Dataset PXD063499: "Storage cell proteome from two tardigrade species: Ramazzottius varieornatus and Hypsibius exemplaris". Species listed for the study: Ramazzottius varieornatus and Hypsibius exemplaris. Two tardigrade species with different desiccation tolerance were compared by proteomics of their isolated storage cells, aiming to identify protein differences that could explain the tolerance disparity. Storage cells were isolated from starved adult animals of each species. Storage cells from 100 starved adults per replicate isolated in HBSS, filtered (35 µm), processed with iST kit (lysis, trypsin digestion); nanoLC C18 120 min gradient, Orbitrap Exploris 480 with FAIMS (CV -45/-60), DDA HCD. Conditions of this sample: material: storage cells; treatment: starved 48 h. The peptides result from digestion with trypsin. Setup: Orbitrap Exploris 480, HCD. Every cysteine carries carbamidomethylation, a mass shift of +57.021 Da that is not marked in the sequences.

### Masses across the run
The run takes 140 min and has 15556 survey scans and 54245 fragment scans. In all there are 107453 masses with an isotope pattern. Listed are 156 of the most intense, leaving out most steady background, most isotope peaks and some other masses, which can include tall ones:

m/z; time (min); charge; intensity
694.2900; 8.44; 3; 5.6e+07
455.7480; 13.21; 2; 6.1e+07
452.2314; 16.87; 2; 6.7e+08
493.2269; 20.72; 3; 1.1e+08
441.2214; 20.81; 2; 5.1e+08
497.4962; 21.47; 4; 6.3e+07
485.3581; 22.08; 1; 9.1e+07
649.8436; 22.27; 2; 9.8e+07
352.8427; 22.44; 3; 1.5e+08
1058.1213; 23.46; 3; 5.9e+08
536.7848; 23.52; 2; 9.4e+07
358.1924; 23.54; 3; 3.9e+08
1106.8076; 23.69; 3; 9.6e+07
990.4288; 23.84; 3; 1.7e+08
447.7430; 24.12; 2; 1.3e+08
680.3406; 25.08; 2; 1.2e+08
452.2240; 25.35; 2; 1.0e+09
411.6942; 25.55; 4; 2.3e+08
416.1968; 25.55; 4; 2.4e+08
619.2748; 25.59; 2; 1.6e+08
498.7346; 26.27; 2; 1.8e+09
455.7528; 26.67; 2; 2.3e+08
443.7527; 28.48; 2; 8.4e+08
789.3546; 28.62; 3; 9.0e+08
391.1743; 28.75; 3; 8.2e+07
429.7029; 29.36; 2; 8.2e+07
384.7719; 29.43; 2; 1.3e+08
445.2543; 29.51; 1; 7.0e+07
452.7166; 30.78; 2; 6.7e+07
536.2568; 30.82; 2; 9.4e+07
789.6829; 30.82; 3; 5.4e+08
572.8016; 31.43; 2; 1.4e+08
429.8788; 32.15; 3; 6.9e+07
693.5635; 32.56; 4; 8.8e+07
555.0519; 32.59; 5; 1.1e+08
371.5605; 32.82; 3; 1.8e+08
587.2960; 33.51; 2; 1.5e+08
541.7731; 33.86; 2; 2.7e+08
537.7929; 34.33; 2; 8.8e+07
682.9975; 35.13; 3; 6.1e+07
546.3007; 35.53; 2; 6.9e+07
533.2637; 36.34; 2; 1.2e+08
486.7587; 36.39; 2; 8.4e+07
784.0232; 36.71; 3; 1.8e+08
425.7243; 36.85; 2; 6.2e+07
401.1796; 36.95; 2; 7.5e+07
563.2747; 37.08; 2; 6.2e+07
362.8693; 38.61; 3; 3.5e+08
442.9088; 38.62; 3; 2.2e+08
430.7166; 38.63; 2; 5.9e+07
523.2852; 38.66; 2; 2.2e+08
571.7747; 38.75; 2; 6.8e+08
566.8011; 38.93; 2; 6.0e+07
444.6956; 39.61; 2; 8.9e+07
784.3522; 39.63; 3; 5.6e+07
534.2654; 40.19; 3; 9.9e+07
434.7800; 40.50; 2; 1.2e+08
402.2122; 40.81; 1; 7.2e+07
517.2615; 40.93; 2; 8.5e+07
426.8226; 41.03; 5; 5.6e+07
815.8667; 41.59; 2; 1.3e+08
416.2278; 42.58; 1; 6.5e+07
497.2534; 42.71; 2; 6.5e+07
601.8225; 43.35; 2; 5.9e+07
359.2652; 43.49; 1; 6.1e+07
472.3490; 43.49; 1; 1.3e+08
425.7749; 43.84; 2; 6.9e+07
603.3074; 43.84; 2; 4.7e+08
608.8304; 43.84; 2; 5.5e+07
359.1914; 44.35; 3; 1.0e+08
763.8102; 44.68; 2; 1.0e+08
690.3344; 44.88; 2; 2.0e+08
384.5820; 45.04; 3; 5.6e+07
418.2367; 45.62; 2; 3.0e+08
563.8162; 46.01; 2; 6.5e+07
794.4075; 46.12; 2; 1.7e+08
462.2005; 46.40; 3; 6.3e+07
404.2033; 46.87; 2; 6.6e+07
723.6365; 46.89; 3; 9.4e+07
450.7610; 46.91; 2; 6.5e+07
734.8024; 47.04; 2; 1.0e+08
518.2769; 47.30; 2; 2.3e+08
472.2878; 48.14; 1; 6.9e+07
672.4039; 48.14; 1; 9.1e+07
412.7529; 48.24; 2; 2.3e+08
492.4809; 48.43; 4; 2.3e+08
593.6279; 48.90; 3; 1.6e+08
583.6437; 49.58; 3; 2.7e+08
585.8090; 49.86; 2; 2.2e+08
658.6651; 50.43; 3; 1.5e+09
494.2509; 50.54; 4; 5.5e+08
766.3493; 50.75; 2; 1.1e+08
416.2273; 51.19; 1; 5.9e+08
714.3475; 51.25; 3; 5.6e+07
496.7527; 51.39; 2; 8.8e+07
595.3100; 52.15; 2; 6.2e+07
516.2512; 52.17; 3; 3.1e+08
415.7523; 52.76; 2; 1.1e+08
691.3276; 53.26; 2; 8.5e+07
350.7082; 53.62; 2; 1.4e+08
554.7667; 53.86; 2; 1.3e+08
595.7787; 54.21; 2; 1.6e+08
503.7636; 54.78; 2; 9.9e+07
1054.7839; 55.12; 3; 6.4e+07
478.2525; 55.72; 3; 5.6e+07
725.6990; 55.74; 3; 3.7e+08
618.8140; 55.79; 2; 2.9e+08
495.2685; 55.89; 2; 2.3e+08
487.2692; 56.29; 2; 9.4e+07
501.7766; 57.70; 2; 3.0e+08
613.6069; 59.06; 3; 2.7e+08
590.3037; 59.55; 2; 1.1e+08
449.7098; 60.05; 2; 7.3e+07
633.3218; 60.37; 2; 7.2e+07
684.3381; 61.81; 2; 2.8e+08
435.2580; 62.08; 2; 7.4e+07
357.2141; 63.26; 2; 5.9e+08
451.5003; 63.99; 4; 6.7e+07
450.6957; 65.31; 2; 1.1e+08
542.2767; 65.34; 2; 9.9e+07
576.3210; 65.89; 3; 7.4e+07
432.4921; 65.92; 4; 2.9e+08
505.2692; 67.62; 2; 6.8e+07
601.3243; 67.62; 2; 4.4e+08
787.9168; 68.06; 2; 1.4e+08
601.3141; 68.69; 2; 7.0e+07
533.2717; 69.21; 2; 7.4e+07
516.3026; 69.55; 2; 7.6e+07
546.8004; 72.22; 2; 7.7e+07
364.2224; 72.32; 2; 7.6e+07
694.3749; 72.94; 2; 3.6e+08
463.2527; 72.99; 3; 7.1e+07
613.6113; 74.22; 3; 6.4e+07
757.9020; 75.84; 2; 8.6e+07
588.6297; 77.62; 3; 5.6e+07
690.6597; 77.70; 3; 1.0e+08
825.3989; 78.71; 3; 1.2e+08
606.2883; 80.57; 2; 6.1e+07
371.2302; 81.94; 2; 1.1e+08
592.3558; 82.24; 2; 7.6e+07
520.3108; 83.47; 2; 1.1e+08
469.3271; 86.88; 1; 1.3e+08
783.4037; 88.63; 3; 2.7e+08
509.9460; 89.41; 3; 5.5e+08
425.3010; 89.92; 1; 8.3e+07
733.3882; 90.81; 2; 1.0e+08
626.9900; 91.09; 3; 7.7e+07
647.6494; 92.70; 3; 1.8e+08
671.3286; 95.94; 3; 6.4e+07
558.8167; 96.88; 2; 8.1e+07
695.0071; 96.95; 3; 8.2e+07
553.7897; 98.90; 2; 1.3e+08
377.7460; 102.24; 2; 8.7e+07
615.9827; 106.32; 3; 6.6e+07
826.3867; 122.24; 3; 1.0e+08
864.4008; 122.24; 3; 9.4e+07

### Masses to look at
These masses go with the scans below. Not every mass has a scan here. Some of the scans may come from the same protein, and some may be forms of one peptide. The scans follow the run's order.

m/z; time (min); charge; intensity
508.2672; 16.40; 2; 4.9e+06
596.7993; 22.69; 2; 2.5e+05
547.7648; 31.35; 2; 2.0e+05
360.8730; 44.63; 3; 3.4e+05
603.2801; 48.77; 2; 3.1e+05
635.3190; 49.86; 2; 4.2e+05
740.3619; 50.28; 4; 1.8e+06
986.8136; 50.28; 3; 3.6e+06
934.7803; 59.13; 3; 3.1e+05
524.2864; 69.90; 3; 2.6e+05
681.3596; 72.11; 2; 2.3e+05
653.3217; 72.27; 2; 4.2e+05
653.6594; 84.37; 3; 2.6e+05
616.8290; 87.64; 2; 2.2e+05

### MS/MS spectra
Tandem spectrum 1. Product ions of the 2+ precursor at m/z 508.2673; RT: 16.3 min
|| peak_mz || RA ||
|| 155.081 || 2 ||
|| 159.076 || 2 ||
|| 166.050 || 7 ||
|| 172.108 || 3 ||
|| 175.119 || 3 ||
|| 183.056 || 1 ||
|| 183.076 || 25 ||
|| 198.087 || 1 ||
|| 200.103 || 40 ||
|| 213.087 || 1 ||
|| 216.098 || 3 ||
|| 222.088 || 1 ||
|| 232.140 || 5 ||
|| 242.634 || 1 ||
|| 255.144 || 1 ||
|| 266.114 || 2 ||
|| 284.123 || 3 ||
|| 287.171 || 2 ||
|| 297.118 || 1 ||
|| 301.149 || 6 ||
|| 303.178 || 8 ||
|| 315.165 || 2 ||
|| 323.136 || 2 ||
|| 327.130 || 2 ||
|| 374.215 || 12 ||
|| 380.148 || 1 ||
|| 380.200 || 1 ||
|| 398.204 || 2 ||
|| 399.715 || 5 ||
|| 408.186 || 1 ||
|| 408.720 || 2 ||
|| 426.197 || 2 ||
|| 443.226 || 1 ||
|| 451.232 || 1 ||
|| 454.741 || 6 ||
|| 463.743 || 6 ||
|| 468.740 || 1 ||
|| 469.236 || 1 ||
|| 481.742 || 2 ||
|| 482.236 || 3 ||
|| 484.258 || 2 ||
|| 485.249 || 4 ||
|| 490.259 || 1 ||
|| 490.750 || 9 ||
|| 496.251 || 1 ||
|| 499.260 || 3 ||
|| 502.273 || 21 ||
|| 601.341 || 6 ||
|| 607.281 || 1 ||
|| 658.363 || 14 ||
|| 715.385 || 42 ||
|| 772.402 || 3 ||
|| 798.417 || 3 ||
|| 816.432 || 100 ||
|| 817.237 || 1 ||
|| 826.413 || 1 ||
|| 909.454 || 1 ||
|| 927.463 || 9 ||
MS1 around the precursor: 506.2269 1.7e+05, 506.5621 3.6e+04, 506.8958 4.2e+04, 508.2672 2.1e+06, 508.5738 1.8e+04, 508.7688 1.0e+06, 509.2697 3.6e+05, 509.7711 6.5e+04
Possible peptides:
#1 AQTGGVQAAGR (99%)
From: Chitin-binding type-2 domain-containing protein (RvY_07290-1, A0A1D1V1K8)
Annotation: y9+ = 816.43 | y8+ = 715.39 | b2+ = 200.10 | b2-NH3+ = 183.08 | y5+ = 502.27 | y7+ = 658.36 | y4+ = 374.22 | y10-NH3+ = 927.46 | y3+ = 303.18 | y10-H2O++ = 463.74 | b3+ = 301.15 | y6+ = 601.34 | y9-H2O++ = 399.72 | y2+ = 232.14 | y5-NH3+ = 485.25 | y1+ = 175.12 | prec-H2O++ = 499.26 | y9-H2O+ = 798.42 | int. TGG = 216.10 | a2+ = 172.11 | b3-NH3+ = 284.12 | y9++ = 408.72 | int. TG = 159.08 | int. TGGV = 315.17 | b6-H2O+ = 496.25 | int. TGG-H2O = 198.09

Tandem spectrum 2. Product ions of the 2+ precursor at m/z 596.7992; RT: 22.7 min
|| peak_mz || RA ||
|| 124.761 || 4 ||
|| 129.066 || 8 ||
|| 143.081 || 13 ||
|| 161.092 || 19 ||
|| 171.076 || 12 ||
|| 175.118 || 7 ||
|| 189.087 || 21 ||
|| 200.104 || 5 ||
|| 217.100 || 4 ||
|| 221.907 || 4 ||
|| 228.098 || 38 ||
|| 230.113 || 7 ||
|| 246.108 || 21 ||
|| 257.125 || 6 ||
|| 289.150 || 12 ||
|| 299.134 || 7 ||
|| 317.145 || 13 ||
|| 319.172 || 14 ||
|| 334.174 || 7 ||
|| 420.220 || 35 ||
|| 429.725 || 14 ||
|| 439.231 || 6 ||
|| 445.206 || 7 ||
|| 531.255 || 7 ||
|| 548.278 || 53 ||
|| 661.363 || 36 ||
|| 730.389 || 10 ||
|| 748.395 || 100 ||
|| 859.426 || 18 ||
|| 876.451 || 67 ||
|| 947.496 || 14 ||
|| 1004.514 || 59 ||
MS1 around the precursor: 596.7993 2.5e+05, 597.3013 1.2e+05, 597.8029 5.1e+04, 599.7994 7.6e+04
Possible peptides:
#1 STGAQSIQTSGR (99%)
From: Chitin-binding type-2 domain-containing protein (RvY_07290-1, A0A1D1V1K8)
Annotation: y7+ = 748.40 | y8+ = 876.45 | y10+ = 1004.51 | y5+ = 548.28 | b3-H2O+ = 228.10 | y6+ = 661.36 | y4+ = 420.22 | b2+ = 189.09 | b3+ = 246.11 | a2+ = 161.09 | y8-NH3+ = 859.43 | y8-H2O++ = 429.73 | y3+ = 319.17 | y9+ = 947.50 | b4+ = 317.15 | b2-H2O+ = 171.08 | a4+ = 289.15 | y7-H2O+ = 730.39 | int. GA = 129.07 | y5-NH3+ = 531.26 | y1+ = 175.12 | int. QT = 230.11 | b5+ = 445.21 | b4-H2O+ = 299.13 | int. GAQ = 257.13 | int. AQ = 200.10

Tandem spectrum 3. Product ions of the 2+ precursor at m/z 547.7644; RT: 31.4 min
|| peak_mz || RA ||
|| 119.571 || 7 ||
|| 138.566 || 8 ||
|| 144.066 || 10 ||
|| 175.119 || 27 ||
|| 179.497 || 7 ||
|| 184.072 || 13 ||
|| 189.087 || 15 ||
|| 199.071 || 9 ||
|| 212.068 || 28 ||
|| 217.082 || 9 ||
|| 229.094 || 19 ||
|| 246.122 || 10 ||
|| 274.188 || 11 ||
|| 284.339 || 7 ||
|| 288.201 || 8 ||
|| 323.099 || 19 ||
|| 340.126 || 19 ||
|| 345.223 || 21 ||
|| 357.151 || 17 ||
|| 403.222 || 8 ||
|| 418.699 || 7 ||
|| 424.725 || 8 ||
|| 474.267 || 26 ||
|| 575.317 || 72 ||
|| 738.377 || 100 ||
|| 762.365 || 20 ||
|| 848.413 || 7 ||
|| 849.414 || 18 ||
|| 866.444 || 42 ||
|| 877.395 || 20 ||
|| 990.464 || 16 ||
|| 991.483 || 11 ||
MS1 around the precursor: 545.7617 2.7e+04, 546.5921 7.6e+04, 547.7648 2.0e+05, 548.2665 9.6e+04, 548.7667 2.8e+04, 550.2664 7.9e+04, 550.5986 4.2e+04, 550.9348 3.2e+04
Possible peptides:
#1 NNQYTEAVR (99%)
From: 26S proteasome non-ATPase regulatory subunit 2 (RvY_18076-1, A0A1D1WAK8)
Annotation: y6+ = 738.38 | y5+ = 575.32 | y7+ = 866.44 | b2-NH3+ = 212.07 | y1+ = 175.12 | y4+ = 474.27 | y3+ = 345.22 | b2+ = 229.09 | b3-NH3+ = 340.13 | y7-NH3+ = 849.41 | b3+ = 357.15 | y2+ = 274.19 | y7-H2O++ = 424.73 | y7-H2O+ = 848.41

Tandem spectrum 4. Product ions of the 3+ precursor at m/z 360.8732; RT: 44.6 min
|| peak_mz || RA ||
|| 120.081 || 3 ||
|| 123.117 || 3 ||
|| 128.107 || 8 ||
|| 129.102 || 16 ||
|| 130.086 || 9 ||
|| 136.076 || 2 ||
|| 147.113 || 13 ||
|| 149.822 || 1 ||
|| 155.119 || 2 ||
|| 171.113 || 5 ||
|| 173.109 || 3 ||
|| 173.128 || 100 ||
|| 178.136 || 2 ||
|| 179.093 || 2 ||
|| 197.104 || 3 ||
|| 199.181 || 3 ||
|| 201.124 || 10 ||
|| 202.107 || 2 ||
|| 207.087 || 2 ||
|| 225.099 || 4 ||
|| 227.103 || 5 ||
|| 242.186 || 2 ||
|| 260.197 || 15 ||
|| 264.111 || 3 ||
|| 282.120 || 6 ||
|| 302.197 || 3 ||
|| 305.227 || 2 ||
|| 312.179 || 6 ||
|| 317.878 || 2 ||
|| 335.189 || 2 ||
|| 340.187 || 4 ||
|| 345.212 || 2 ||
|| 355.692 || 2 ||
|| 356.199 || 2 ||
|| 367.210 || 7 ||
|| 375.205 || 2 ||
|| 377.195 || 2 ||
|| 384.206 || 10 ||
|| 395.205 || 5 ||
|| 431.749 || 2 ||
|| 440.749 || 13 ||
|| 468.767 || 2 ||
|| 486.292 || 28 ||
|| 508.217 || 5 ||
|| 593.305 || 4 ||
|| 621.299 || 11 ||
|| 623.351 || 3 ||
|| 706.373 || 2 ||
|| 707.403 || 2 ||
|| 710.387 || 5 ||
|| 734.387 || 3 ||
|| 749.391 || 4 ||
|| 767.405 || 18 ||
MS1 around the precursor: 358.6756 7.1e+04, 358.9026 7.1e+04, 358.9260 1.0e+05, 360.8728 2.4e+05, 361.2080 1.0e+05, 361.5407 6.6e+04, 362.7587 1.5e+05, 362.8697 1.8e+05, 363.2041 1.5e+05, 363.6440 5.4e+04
Possible peptides:
#1 SILGSHPELK (99%)
From: Glutathione transferase (RvY_10041, A0A1D1VDV2)
Annotation: a2+ = 173.13 | y4+ = 486.29 | y7+ = 767.41 | y1-H2O+ = 129.10 | y2+ = 260.20 | y8++ = 440.75 | y1+ = 147.11 | y7++ = 384.21 | b2+ = 201.12 | y1-NH3+ = 130.09 | y5++ = 312.18 | int. GSH = 282.12 | int. LGSH = 395.21 | y6+ = 710.39 | int. PE = 227.10 | int. LG = 171.11 | int. PEL = 340.19 | y7-H2O+ = 749.39 | int. SH = 225.10 | int. GSH-H2O = 264.11 | int. SH-CO = 197.10 | y5+ = 623.35 | y6++ = 355.69 | y2-H2O+ = 242.19 | int. SH-H2O = 207.09

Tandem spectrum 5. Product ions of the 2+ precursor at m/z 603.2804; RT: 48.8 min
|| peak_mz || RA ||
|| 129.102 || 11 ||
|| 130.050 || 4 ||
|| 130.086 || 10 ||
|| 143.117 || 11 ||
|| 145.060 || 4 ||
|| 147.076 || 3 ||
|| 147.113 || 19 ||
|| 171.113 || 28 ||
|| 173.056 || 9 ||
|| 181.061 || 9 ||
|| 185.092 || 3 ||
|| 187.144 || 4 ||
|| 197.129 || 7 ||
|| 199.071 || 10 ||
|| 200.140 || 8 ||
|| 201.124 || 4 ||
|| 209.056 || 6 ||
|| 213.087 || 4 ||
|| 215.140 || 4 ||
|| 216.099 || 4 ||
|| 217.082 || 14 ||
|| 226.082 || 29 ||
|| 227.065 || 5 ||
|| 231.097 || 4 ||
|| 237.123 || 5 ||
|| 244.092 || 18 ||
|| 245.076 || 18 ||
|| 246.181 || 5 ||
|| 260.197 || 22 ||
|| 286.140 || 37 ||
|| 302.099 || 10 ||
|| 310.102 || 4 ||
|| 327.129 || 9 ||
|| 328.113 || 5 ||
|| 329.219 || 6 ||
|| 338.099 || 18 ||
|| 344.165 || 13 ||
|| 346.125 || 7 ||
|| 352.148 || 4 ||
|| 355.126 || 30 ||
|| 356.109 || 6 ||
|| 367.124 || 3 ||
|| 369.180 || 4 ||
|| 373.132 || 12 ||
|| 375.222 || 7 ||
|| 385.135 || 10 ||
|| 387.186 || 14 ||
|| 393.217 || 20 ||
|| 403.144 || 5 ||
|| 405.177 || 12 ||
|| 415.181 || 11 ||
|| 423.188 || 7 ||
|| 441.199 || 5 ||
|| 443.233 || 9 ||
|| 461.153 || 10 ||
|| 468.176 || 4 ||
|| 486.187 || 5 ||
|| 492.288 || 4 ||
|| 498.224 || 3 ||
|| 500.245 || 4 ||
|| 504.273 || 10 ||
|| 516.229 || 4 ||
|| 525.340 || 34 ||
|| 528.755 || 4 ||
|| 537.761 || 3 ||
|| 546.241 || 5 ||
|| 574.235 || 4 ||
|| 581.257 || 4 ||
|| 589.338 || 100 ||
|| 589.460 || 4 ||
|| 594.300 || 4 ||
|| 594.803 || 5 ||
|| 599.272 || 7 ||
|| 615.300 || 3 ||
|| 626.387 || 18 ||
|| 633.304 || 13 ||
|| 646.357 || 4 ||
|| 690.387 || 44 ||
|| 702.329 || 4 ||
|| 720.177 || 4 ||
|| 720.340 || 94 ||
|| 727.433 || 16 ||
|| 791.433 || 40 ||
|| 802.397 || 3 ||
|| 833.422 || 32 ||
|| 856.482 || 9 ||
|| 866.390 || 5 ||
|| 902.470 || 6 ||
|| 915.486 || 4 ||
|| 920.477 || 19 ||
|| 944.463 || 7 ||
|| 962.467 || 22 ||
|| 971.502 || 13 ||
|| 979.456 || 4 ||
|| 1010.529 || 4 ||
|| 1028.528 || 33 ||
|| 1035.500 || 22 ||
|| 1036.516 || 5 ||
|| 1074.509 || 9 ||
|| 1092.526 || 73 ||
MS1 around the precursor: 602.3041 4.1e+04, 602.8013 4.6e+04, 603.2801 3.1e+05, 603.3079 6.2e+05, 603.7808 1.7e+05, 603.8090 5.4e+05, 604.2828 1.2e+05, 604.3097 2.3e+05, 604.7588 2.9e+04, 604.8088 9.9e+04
Possible peptides:
#1 ENELSEEDLK (99%)
From: 26S proteasome non-ATPase regulatory subunit 2 (RvY_18076-1, A0A1D1WAK8)
Annotation: y6+ = 720.34 | y7+ = 833.42 | b3-H2O+ = 355.13 | b2-H2O+ = 226.08 | y2+ = 260.20 | y8+ = 962.47 | y1+ = 147.11 | b2+ = 244.09 | y5+ = 633.30 | b3+ = 373.13 | y1-H2O+ = 129.10 | y1-NH3+ = 130.09 | int. SEED = 461.15 | y3+ = 375.22 | int. SEE = 346.13 | y8-H2O+ = 944.46 | b3-NH3+ = 356.11 | int. SEE-H2O = 328.11 | b2-NH3+ = 227.07 | a2+ = 216.10 | y6-H2O+ = 702.33 | y5-H2O+ = 615.30
Probable second peptide in the scan: IGDETTPVM(+15.99)VK, 2+, precursor 603.31. Ions: b2+ = 171.11 | y2+ = 246.18 | b3+ = 286.14 | y3+ = 393.22 | b4+ = 415.18 | y4+ = 492.29 | b5+ = 516.23 | y5+ = 589.34 | y6+ = 690.39 | y7+ = 791.43 | y8+ = 920.48 | y9+ = 1035.50 | y10+ = 1092.53

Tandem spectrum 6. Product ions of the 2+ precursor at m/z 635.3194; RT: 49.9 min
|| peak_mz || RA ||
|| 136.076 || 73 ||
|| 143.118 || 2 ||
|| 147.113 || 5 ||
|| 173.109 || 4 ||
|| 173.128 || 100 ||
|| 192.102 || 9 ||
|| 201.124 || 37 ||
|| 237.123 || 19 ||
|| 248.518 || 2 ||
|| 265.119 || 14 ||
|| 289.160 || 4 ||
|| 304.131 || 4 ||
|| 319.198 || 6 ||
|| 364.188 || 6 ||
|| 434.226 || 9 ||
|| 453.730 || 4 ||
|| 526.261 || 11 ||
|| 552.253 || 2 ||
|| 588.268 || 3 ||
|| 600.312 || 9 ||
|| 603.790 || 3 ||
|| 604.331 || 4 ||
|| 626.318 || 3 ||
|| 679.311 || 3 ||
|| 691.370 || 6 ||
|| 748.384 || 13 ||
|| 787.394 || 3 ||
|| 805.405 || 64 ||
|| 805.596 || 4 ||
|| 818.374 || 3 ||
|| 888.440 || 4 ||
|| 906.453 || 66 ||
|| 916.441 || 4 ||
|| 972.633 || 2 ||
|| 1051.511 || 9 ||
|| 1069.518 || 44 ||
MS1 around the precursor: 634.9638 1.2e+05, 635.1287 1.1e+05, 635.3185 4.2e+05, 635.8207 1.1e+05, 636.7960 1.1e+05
Possible peptides:
#1 SIYTGGSGLDTAK (99%)
From: 26S proteasome non-ATPase regulatory subunit 2 (RvY_18076-1, A0A1D1WAK8)
Annotation: a2+ = 173.13 | immonium Y = 136.08 | y10+ = 906.45 | y9+ = 805.41 | y11+ = 1069.52 | b2+ = 201.12 | int. YT-CO = 237.12 | int. YT = 265.12 | y8+ = 748.38 | y11-H2O++ = 526.26 | y4+ = 434.23 | y11-H2O+ = 1051.51 | b3+ = 364.19 | y3+ = 319.20 | y1+ = 147.11 | y10-H2O+ = 888.44 | y6+ = 604.33 | y10++ = 453.73 | prec-H2O++ = 626.32 | y9-H2O+ = 787.39

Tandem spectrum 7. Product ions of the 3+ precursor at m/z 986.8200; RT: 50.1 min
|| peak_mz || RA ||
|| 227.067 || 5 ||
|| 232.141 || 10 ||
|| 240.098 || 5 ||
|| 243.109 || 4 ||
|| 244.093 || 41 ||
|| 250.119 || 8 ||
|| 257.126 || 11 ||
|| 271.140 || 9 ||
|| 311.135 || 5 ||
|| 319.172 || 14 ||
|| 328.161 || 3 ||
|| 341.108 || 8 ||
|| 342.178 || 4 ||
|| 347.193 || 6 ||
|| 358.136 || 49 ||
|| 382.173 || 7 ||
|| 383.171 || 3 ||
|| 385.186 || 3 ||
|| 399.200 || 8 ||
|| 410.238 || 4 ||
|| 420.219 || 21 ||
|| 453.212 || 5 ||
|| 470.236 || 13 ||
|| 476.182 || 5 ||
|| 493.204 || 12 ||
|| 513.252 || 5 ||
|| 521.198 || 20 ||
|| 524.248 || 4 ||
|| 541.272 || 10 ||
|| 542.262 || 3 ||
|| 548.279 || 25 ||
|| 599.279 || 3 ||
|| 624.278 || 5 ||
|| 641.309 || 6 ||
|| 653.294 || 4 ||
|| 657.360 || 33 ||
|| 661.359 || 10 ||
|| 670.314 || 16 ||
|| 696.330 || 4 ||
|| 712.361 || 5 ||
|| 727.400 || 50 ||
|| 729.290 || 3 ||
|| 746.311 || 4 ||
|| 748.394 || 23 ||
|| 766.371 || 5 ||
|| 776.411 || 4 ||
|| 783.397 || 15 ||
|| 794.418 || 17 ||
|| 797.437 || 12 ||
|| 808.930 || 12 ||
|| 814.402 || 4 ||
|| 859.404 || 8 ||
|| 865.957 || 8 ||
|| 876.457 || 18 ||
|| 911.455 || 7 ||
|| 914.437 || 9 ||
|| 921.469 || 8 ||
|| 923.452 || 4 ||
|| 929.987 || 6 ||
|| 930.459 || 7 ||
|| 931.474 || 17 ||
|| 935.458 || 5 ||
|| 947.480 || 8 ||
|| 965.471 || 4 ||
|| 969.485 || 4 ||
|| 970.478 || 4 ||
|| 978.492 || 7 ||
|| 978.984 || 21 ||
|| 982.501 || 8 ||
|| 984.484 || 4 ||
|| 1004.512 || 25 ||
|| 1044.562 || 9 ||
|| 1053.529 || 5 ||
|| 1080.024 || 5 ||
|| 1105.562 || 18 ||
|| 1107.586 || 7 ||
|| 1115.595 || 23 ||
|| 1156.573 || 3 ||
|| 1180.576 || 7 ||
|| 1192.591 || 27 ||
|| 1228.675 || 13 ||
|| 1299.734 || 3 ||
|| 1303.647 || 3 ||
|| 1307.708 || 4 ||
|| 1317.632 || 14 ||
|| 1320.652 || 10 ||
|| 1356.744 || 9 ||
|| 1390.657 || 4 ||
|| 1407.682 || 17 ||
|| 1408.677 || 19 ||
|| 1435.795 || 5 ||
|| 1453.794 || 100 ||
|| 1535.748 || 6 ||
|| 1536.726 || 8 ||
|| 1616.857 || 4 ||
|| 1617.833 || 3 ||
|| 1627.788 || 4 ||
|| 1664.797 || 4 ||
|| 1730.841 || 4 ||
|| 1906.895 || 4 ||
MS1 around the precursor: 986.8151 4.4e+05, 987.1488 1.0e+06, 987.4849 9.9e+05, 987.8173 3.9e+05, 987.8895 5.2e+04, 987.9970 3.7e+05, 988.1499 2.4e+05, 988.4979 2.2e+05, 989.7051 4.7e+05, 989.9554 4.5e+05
Relative to scan 2, this peptide measures about 1765.85 Da heavier. Shared peaks include that scan's y3+, y4+, y5+, y6+, y7+, y8+, y9+ and y10+.
Possible peptides:
#1 AAQQAAEIQAAGGQQQSQSTGAQSIQTSGR (90%)
From: Chitin-binding type-2 domain-containing protein (RvY_07290-1, A0A1D1V1K8)
Annotation: y12+ = 1192.59 | y5+ = 548.28 | y10+ = 1004.51 | y7+ = 748.39 | y4+ = 420.22 | y28++ = 1408.68 | y8+ = 876.46 | y11+ = 1105.56 | y14+ = 1407.68 | b7+ = 670.31 | b8+ = 783.40 | y3+ = 319.17 | b5+ = 470.24 | int. GAQ = 257.13 | y13+ = 1320.65 | y6+ = 661.36 | y2+ = 232.14 | b6+ = 541.27 | b3+ = 271.14 | y9+ = 947.48 | b10+ = 982.50 | b4+ = 399.20 | y9-NH3+ = 930.46 | b9+ = 911.46 | b4-NH3+ = 382.17 | y15+ = 1535.75 | b5-NH3+ = 453.21 | b11+ = 1053.53 | b8-NH3+ = 766.37 | y14-NH3+ = 1390.66 | int. GGQ = 243.11 | b7-NH3+ = 653.29 | b10-NH3+ = 965.47 | b6-NH3+ = 524.25 | int. AQQ = 328.16

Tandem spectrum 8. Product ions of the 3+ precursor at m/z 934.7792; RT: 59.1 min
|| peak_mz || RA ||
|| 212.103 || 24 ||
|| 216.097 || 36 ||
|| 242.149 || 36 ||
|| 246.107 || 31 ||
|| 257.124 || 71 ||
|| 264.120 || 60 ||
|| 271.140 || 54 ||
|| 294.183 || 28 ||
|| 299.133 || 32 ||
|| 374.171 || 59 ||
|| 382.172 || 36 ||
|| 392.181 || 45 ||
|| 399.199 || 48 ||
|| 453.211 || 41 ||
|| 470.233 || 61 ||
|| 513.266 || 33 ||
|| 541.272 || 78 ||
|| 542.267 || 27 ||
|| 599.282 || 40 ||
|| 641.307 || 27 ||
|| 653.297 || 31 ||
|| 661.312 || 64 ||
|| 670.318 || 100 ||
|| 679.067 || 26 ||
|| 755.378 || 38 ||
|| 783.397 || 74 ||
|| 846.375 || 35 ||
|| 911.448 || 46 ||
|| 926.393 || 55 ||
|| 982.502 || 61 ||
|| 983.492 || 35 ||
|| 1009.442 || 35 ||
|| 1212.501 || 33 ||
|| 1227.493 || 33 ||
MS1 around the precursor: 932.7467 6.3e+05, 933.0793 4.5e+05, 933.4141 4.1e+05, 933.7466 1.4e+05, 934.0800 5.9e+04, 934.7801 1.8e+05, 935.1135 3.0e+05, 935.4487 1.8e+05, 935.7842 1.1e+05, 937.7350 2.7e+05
Against scan 7, the neutral mass is about 156.12 Da lighter. Recurring here: scan 7's b3+, b4+, b5+, b6+, b7+, b8+, b9+ and b10+.
Possible peptides:
#1 AAQQAAEIQAAGGQQQSQSTGAQSIQTSG (90%)
From: Chitin-binding type-2 domain-containing protein (RvY_07290-1, A0A1D1V1K8)
Annotation: b7+ = 670.32 | b6+ = 541.27 | b8+ = 783.40 | int. QQ = 257.12 | b10+ = 982.50 | b5+ = 470.23 | y3+ = 264.12 | y4-H2O+ = 374.17 | b3+ = 271.14 | b4+ = 399.20 | b9+ = 911.45 | y4+ = 392.18 | b5-NH3+ = 453.21 | int. IQ = 242.15 | b4-NH3+ = 382.17 | int. QS = 216.10 | b7-NH3+ = 653.30 | y3-H2O+ = 246.11

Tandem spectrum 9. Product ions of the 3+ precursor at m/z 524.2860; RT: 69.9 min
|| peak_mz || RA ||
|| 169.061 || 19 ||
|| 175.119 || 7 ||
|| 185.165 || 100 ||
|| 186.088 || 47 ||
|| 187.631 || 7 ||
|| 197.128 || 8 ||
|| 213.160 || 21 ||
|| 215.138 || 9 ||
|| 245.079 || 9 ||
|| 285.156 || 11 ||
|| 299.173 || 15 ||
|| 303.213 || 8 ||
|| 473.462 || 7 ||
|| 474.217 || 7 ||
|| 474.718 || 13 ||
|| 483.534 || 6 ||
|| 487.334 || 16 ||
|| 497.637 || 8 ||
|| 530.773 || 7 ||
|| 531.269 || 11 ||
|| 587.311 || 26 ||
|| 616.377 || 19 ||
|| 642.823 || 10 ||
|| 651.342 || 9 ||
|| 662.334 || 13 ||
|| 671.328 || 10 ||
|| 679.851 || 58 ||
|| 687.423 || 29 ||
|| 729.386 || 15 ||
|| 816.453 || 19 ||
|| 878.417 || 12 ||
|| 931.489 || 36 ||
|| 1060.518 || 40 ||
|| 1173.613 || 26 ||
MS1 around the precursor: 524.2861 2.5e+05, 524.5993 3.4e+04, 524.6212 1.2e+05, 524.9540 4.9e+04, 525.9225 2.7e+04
Possible peptides:
#1 LVGQLEDEAEALRK (99%)
From: B3/B4 tRNA-binding domain-containing protein (RvY_05076-1, A0A1D1V3R2)
Annotation: a2+ = 185.17 | y12++ = 679.85 | int. GQ = 186.09 | y9+ = 1060.52 | y8+ = 931.49 | y6+ = 687.42 | y10++ = 587.31 | y10+ = 1173.61 | b2+ = 213.16 | y7+ = 816.45 | y5+ = 616.38 | y4+ = 487.33 | int. GQL = 299.17 | y13++ = 729.39 | int. VGQ = 285.16 | y11-NH3++ = 642.82 | y12-NH3++ = 671.33 | int. ED = 245.08 | y11++ = 651.34 | y2+ = 303.21 | y9++ = 530.77

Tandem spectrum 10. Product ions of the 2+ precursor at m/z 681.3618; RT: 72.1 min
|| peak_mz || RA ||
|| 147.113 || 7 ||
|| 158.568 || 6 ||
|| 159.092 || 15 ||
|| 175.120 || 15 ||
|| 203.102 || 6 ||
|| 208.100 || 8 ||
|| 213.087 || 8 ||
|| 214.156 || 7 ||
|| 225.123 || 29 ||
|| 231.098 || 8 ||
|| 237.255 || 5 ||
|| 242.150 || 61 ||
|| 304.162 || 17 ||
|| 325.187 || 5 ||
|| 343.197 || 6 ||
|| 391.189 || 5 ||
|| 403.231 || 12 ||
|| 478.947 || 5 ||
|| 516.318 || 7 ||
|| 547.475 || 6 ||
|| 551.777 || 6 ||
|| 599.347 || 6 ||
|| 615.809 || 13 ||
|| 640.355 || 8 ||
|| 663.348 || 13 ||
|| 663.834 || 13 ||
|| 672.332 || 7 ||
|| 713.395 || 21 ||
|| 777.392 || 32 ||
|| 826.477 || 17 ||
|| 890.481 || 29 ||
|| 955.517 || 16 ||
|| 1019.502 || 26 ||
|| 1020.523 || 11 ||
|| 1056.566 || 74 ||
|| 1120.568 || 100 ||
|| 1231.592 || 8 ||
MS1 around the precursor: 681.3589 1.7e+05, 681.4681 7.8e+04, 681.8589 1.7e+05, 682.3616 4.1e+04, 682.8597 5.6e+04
Possible peptides:
#1 LQTELNM(+15.99)LVER (99%)
From: 26S proteasome non-ATPase regulatory subunit 2 (RvY_18076-1, A0A1D1WAK8)
Annotation: y9+ = 1120.57 | y9-CH4SO+ = 1056.57 | b2+ = 242.15 | y6+ = 777.39 | b2-NH3+ = 225.12 | y7+ = 890.48 | y6-CH4SO+ = 713.40 | y2+ = 304.16 | y7-CH4SO+ = 826.48 | y8-CH4SO+ = 955.52 | y1+ = 175.12 | y5+ = 663.35 | y10-H2O++ = 615.81 | y3+ = 403.23 | y10-NH3+ = 1231.59 | int. TE = 231.10 | int. TE-H2O = 213.09 | a2+ = 214.16 | y4+ = 516.32 | y9-H2O++ = 551.78 | int. TE-CO = 203.10 | b3+ = 343.20 | b3-H2O+ = 325.19

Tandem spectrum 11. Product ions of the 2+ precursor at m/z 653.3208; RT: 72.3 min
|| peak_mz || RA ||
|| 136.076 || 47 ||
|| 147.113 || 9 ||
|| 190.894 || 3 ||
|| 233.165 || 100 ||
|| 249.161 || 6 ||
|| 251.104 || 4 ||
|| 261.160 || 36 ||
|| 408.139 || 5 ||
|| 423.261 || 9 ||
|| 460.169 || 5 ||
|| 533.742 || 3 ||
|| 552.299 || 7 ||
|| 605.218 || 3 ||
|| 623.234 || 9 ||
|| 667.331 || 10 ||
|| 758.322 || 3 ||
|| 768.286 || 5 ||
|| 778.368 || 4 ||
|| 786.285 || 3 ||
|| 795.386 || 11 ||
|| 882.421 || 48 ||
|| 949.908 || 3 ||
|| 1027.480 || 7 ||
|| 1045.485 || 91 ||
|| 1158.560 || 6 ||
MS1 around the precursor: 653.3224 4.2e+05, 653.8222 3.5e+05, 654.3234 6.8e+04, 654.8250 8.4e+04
Possible peptides:
#1 FLYSQDEYIK (99%)
From: 26S proteasome non-ATPase regulatory subunit 2 (RvY_18076-1, A0A1D1WAK8)
Annotation: a2+ = 233.17 | y8+ = 1045.49 | y7+ = 882.42 | immonium Y = 136.08 | b2+ = 261.16 | y6+ = 795.39 | y5+ = 667.33 | y1+ = 147.11 | y3+ = 423.26 | y8-H2O+ = 1027.48 | y4+ = 552.30 | y9+ = 1158.56 | int. SQDE = 460.17 | int. DEY = 408.14 | y6-NH3+ = 778.37 | int. YS = 251.10

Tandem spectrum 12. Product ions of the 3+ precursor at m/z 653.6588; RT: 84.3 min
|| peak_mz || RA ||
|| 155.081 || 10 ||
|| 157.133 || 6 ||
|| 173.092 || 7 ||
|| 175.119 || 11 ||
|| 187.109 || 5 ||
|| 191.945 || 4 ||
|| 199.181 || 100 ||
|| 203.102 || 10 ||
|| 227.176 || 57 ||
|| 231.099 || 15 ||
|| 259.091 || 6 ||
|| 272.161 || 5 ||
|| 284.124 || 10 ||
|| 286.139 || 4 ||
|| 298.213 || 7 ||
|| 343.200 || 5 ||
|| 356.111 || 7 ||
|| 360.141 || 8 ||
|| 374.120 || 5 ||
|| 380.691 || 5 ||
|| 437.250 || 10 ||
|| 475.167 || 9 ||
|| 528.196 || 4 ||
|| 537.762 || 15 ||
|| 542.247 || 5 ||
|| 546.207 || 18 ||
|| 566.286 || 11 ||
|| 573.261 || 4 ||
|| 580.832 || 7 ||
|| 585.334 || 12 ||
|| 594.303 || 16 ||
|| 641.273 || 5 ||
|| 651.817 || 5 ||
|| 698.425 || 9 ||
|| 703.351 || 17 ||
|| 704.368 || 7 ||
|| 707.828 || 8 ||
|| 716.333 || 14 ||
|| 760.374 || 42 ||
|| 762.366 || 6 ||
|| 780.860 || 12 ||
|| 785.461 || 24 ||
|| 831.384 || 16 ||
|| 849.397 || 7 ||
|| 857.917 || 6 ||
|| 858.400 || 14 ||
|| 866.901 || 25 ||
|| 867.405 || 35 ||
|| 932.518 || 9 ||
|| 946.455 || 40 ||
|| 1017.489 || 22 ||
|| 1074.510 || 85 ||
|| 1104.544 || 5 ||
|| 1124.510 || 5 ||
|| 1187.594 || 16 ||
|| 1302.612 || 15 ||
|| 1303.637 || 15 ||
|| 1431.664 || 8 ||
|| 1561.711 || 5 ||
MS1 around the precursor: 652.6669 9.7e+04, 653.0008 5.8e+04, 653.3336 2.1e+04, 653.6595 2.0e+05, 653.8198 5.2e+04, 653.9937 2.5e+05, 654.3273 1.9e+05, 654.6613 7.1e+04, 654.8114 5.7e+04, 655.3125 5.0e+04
Possible peptides:
#1 ILATEEDIGAWGHEYVR (99%)
From: 26S proteasome non-ATPase regulatory subunit 2 (RvY_18076-1, A0A1D1WAK8)
Annotation: a2+ = 199.18 | y9+ = 1074.51 | b2+ = 227.18 | y6+ = 760.37 | y7+ = 946.46 | y15++ isotope = 867.41 | y15++ = 866.90 | y8+ = 1017.49 | y5+ = 703.35 | y10+ = 1187.59 | y10++ = 594.30 | y14++ = 831.38 | y9++ = 537.76 | y11+ = 1302.61 | int. TE = 231.10 | y12++ = 716.33 | y13++ = 780.86 | y1+ = 175.12 | y4+ = 566.29 | int. TE-CO = 203.10 | int. AT-H2O = 155.08 | y3+ = 437.25 | int. TEED = 475.17 | y12-NH3++ = 707.83 | y12+ = 1431.66 | int. TEE = 360.14 | int. EED-H2O = 356.11 | int. AT = 173.09 | b3+ = 298.21 | int. EE = 259.09 | int. EED = 374.12 | y6++ = 380.69 | y11++ = 651.82 | int. DIG = 286.14

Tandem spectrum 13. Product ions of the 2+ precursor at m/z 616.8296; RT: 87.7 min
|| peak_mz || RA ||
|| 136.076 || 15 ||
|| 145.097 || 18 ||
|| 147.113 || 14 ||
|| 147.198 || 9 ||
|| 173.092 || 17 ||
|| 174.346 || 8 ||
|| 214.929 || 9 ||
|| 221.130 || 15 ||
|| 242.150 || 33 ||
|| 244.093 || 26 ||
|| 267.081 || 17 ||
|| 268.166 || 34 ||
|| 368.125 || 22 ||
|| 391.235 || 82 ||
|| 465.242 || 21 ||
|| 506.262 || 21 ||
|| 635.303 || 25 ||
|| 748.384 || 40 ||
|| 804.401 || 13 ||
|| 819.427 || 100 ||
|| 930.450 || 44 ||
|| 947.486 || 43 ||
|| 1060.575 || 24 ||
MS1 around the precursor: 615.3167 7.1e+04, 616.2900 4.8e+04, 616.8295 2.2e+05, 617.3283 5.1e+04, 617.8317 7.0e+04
Possible peptides:
#1 ATLQALEDPFK (99%)
From: 26S proteasome non-ATPase regulatory subunit 2 (RvY_18076-1, A0A1D1WAK8)
Annotation: y7+ = 819.43 | y3+ = 391.24 | y8-NH3+ = 930.45 | y8+ = 947.49 | y6+ = 748.38 | b3-H2O+ = 268.17 | int. LQ = 242.15 | y5+ = 635.30 | y9+ = 1060.58 | y4+ = 506.26 | y8-H2O++ = 465.24 | a2+ = 145.10 | b2+ = 173.09 | y1+ = 147.11

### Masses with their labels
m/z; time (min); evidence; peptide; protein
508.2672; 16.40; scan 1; AQTGGVQAAGR; Chitin-binding type-2 domain-containing protein (A0A1D1V1K8)
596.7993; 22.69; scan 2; STGAQSIQTSGR; Chitin-binding type-2 domain-containing protein (A0A1D1V1K8)
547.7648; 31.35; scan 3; NNQYTEAVR; 26S proteasome non-ATPase regulatory subunit 2 (A0A1D1WAK8)
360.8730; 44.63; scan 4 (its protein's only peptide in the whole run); SILGSHPELK; Glutathione transferase (A0A1D1VDV2) (rests on one peptide)
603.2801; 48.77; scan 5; ENELSEEDLK; 26S proteasome non-ATPase regulatory subunit 2 (A0A1D1WAK8)
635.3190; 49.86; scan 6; SIYTGGSGLDTAK; 26S proteasome non-ATPase regulatory subunit 2 (A0A1D1WAK8)
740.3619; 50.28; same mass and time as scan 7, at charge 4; AAQQAAEIQAAGGQQQSQSTGAQSIQTSGR; Chitin-binding type-2 domain-containing protein (A0A1D1V1K8)
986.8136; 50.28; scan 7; AAQQAAEIQAAGGQQQSQSTGAQSIQTSGR; Chitin-binding type-2 domain-containing protein (A0A1D1V1K8)
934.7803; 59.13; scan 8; AAQQAAEIQAAGGQQQSQSTGAQSIQTSG; Chitin-binding type-2 domain-containing protein (A0A1D1V1K8)
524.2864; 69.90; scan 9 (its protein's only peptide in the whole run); LVGQLEDEAEALRK; B3/B4 tRNA-binding domain-containing protein (A0A1D1V3R2) (rests on one peptide)
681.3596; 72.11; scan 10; LQTELNM(+15.99)LVER; 26S proteasome non-ATPase regulatory subunit 2 (A0A1D1WAK8)
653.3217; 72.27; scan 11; FLYSQDEYIK; 26S proteasome non-ATPase regulatory subunit 2 (A0A1D1WAK8)
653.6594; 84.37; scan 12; ILATEEDIGAWGHEYVR; 26S proteasome non-ATPase regulatory subunit 2 (A0A1D1WAK8)
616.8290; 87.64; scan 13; ATLQALEDPFK; 26S proteasome non-ATPase regulatory subunit 2 (A0A1D1WAK8)

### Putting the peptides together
- Scans 1, 2, 7 and 8: 4 peptides of Chitin-binding type-2 domain-containing protein (RvY_07290-1, A0A1D1V1K8). These scans cover residues 155-184 and 207-217 of its 240 residues.
- Scans 3, 5, 6, 10, 11, 12 and 13: 7 peptides of 26S proteasome non-ATPase regulatory subunit 2 (RvY_18076-1, A0A1D1WAK8). These scans cover residues 31-51, 133-149, 250-258, 349-361, 424-433 and 570-580 of its 911 residues.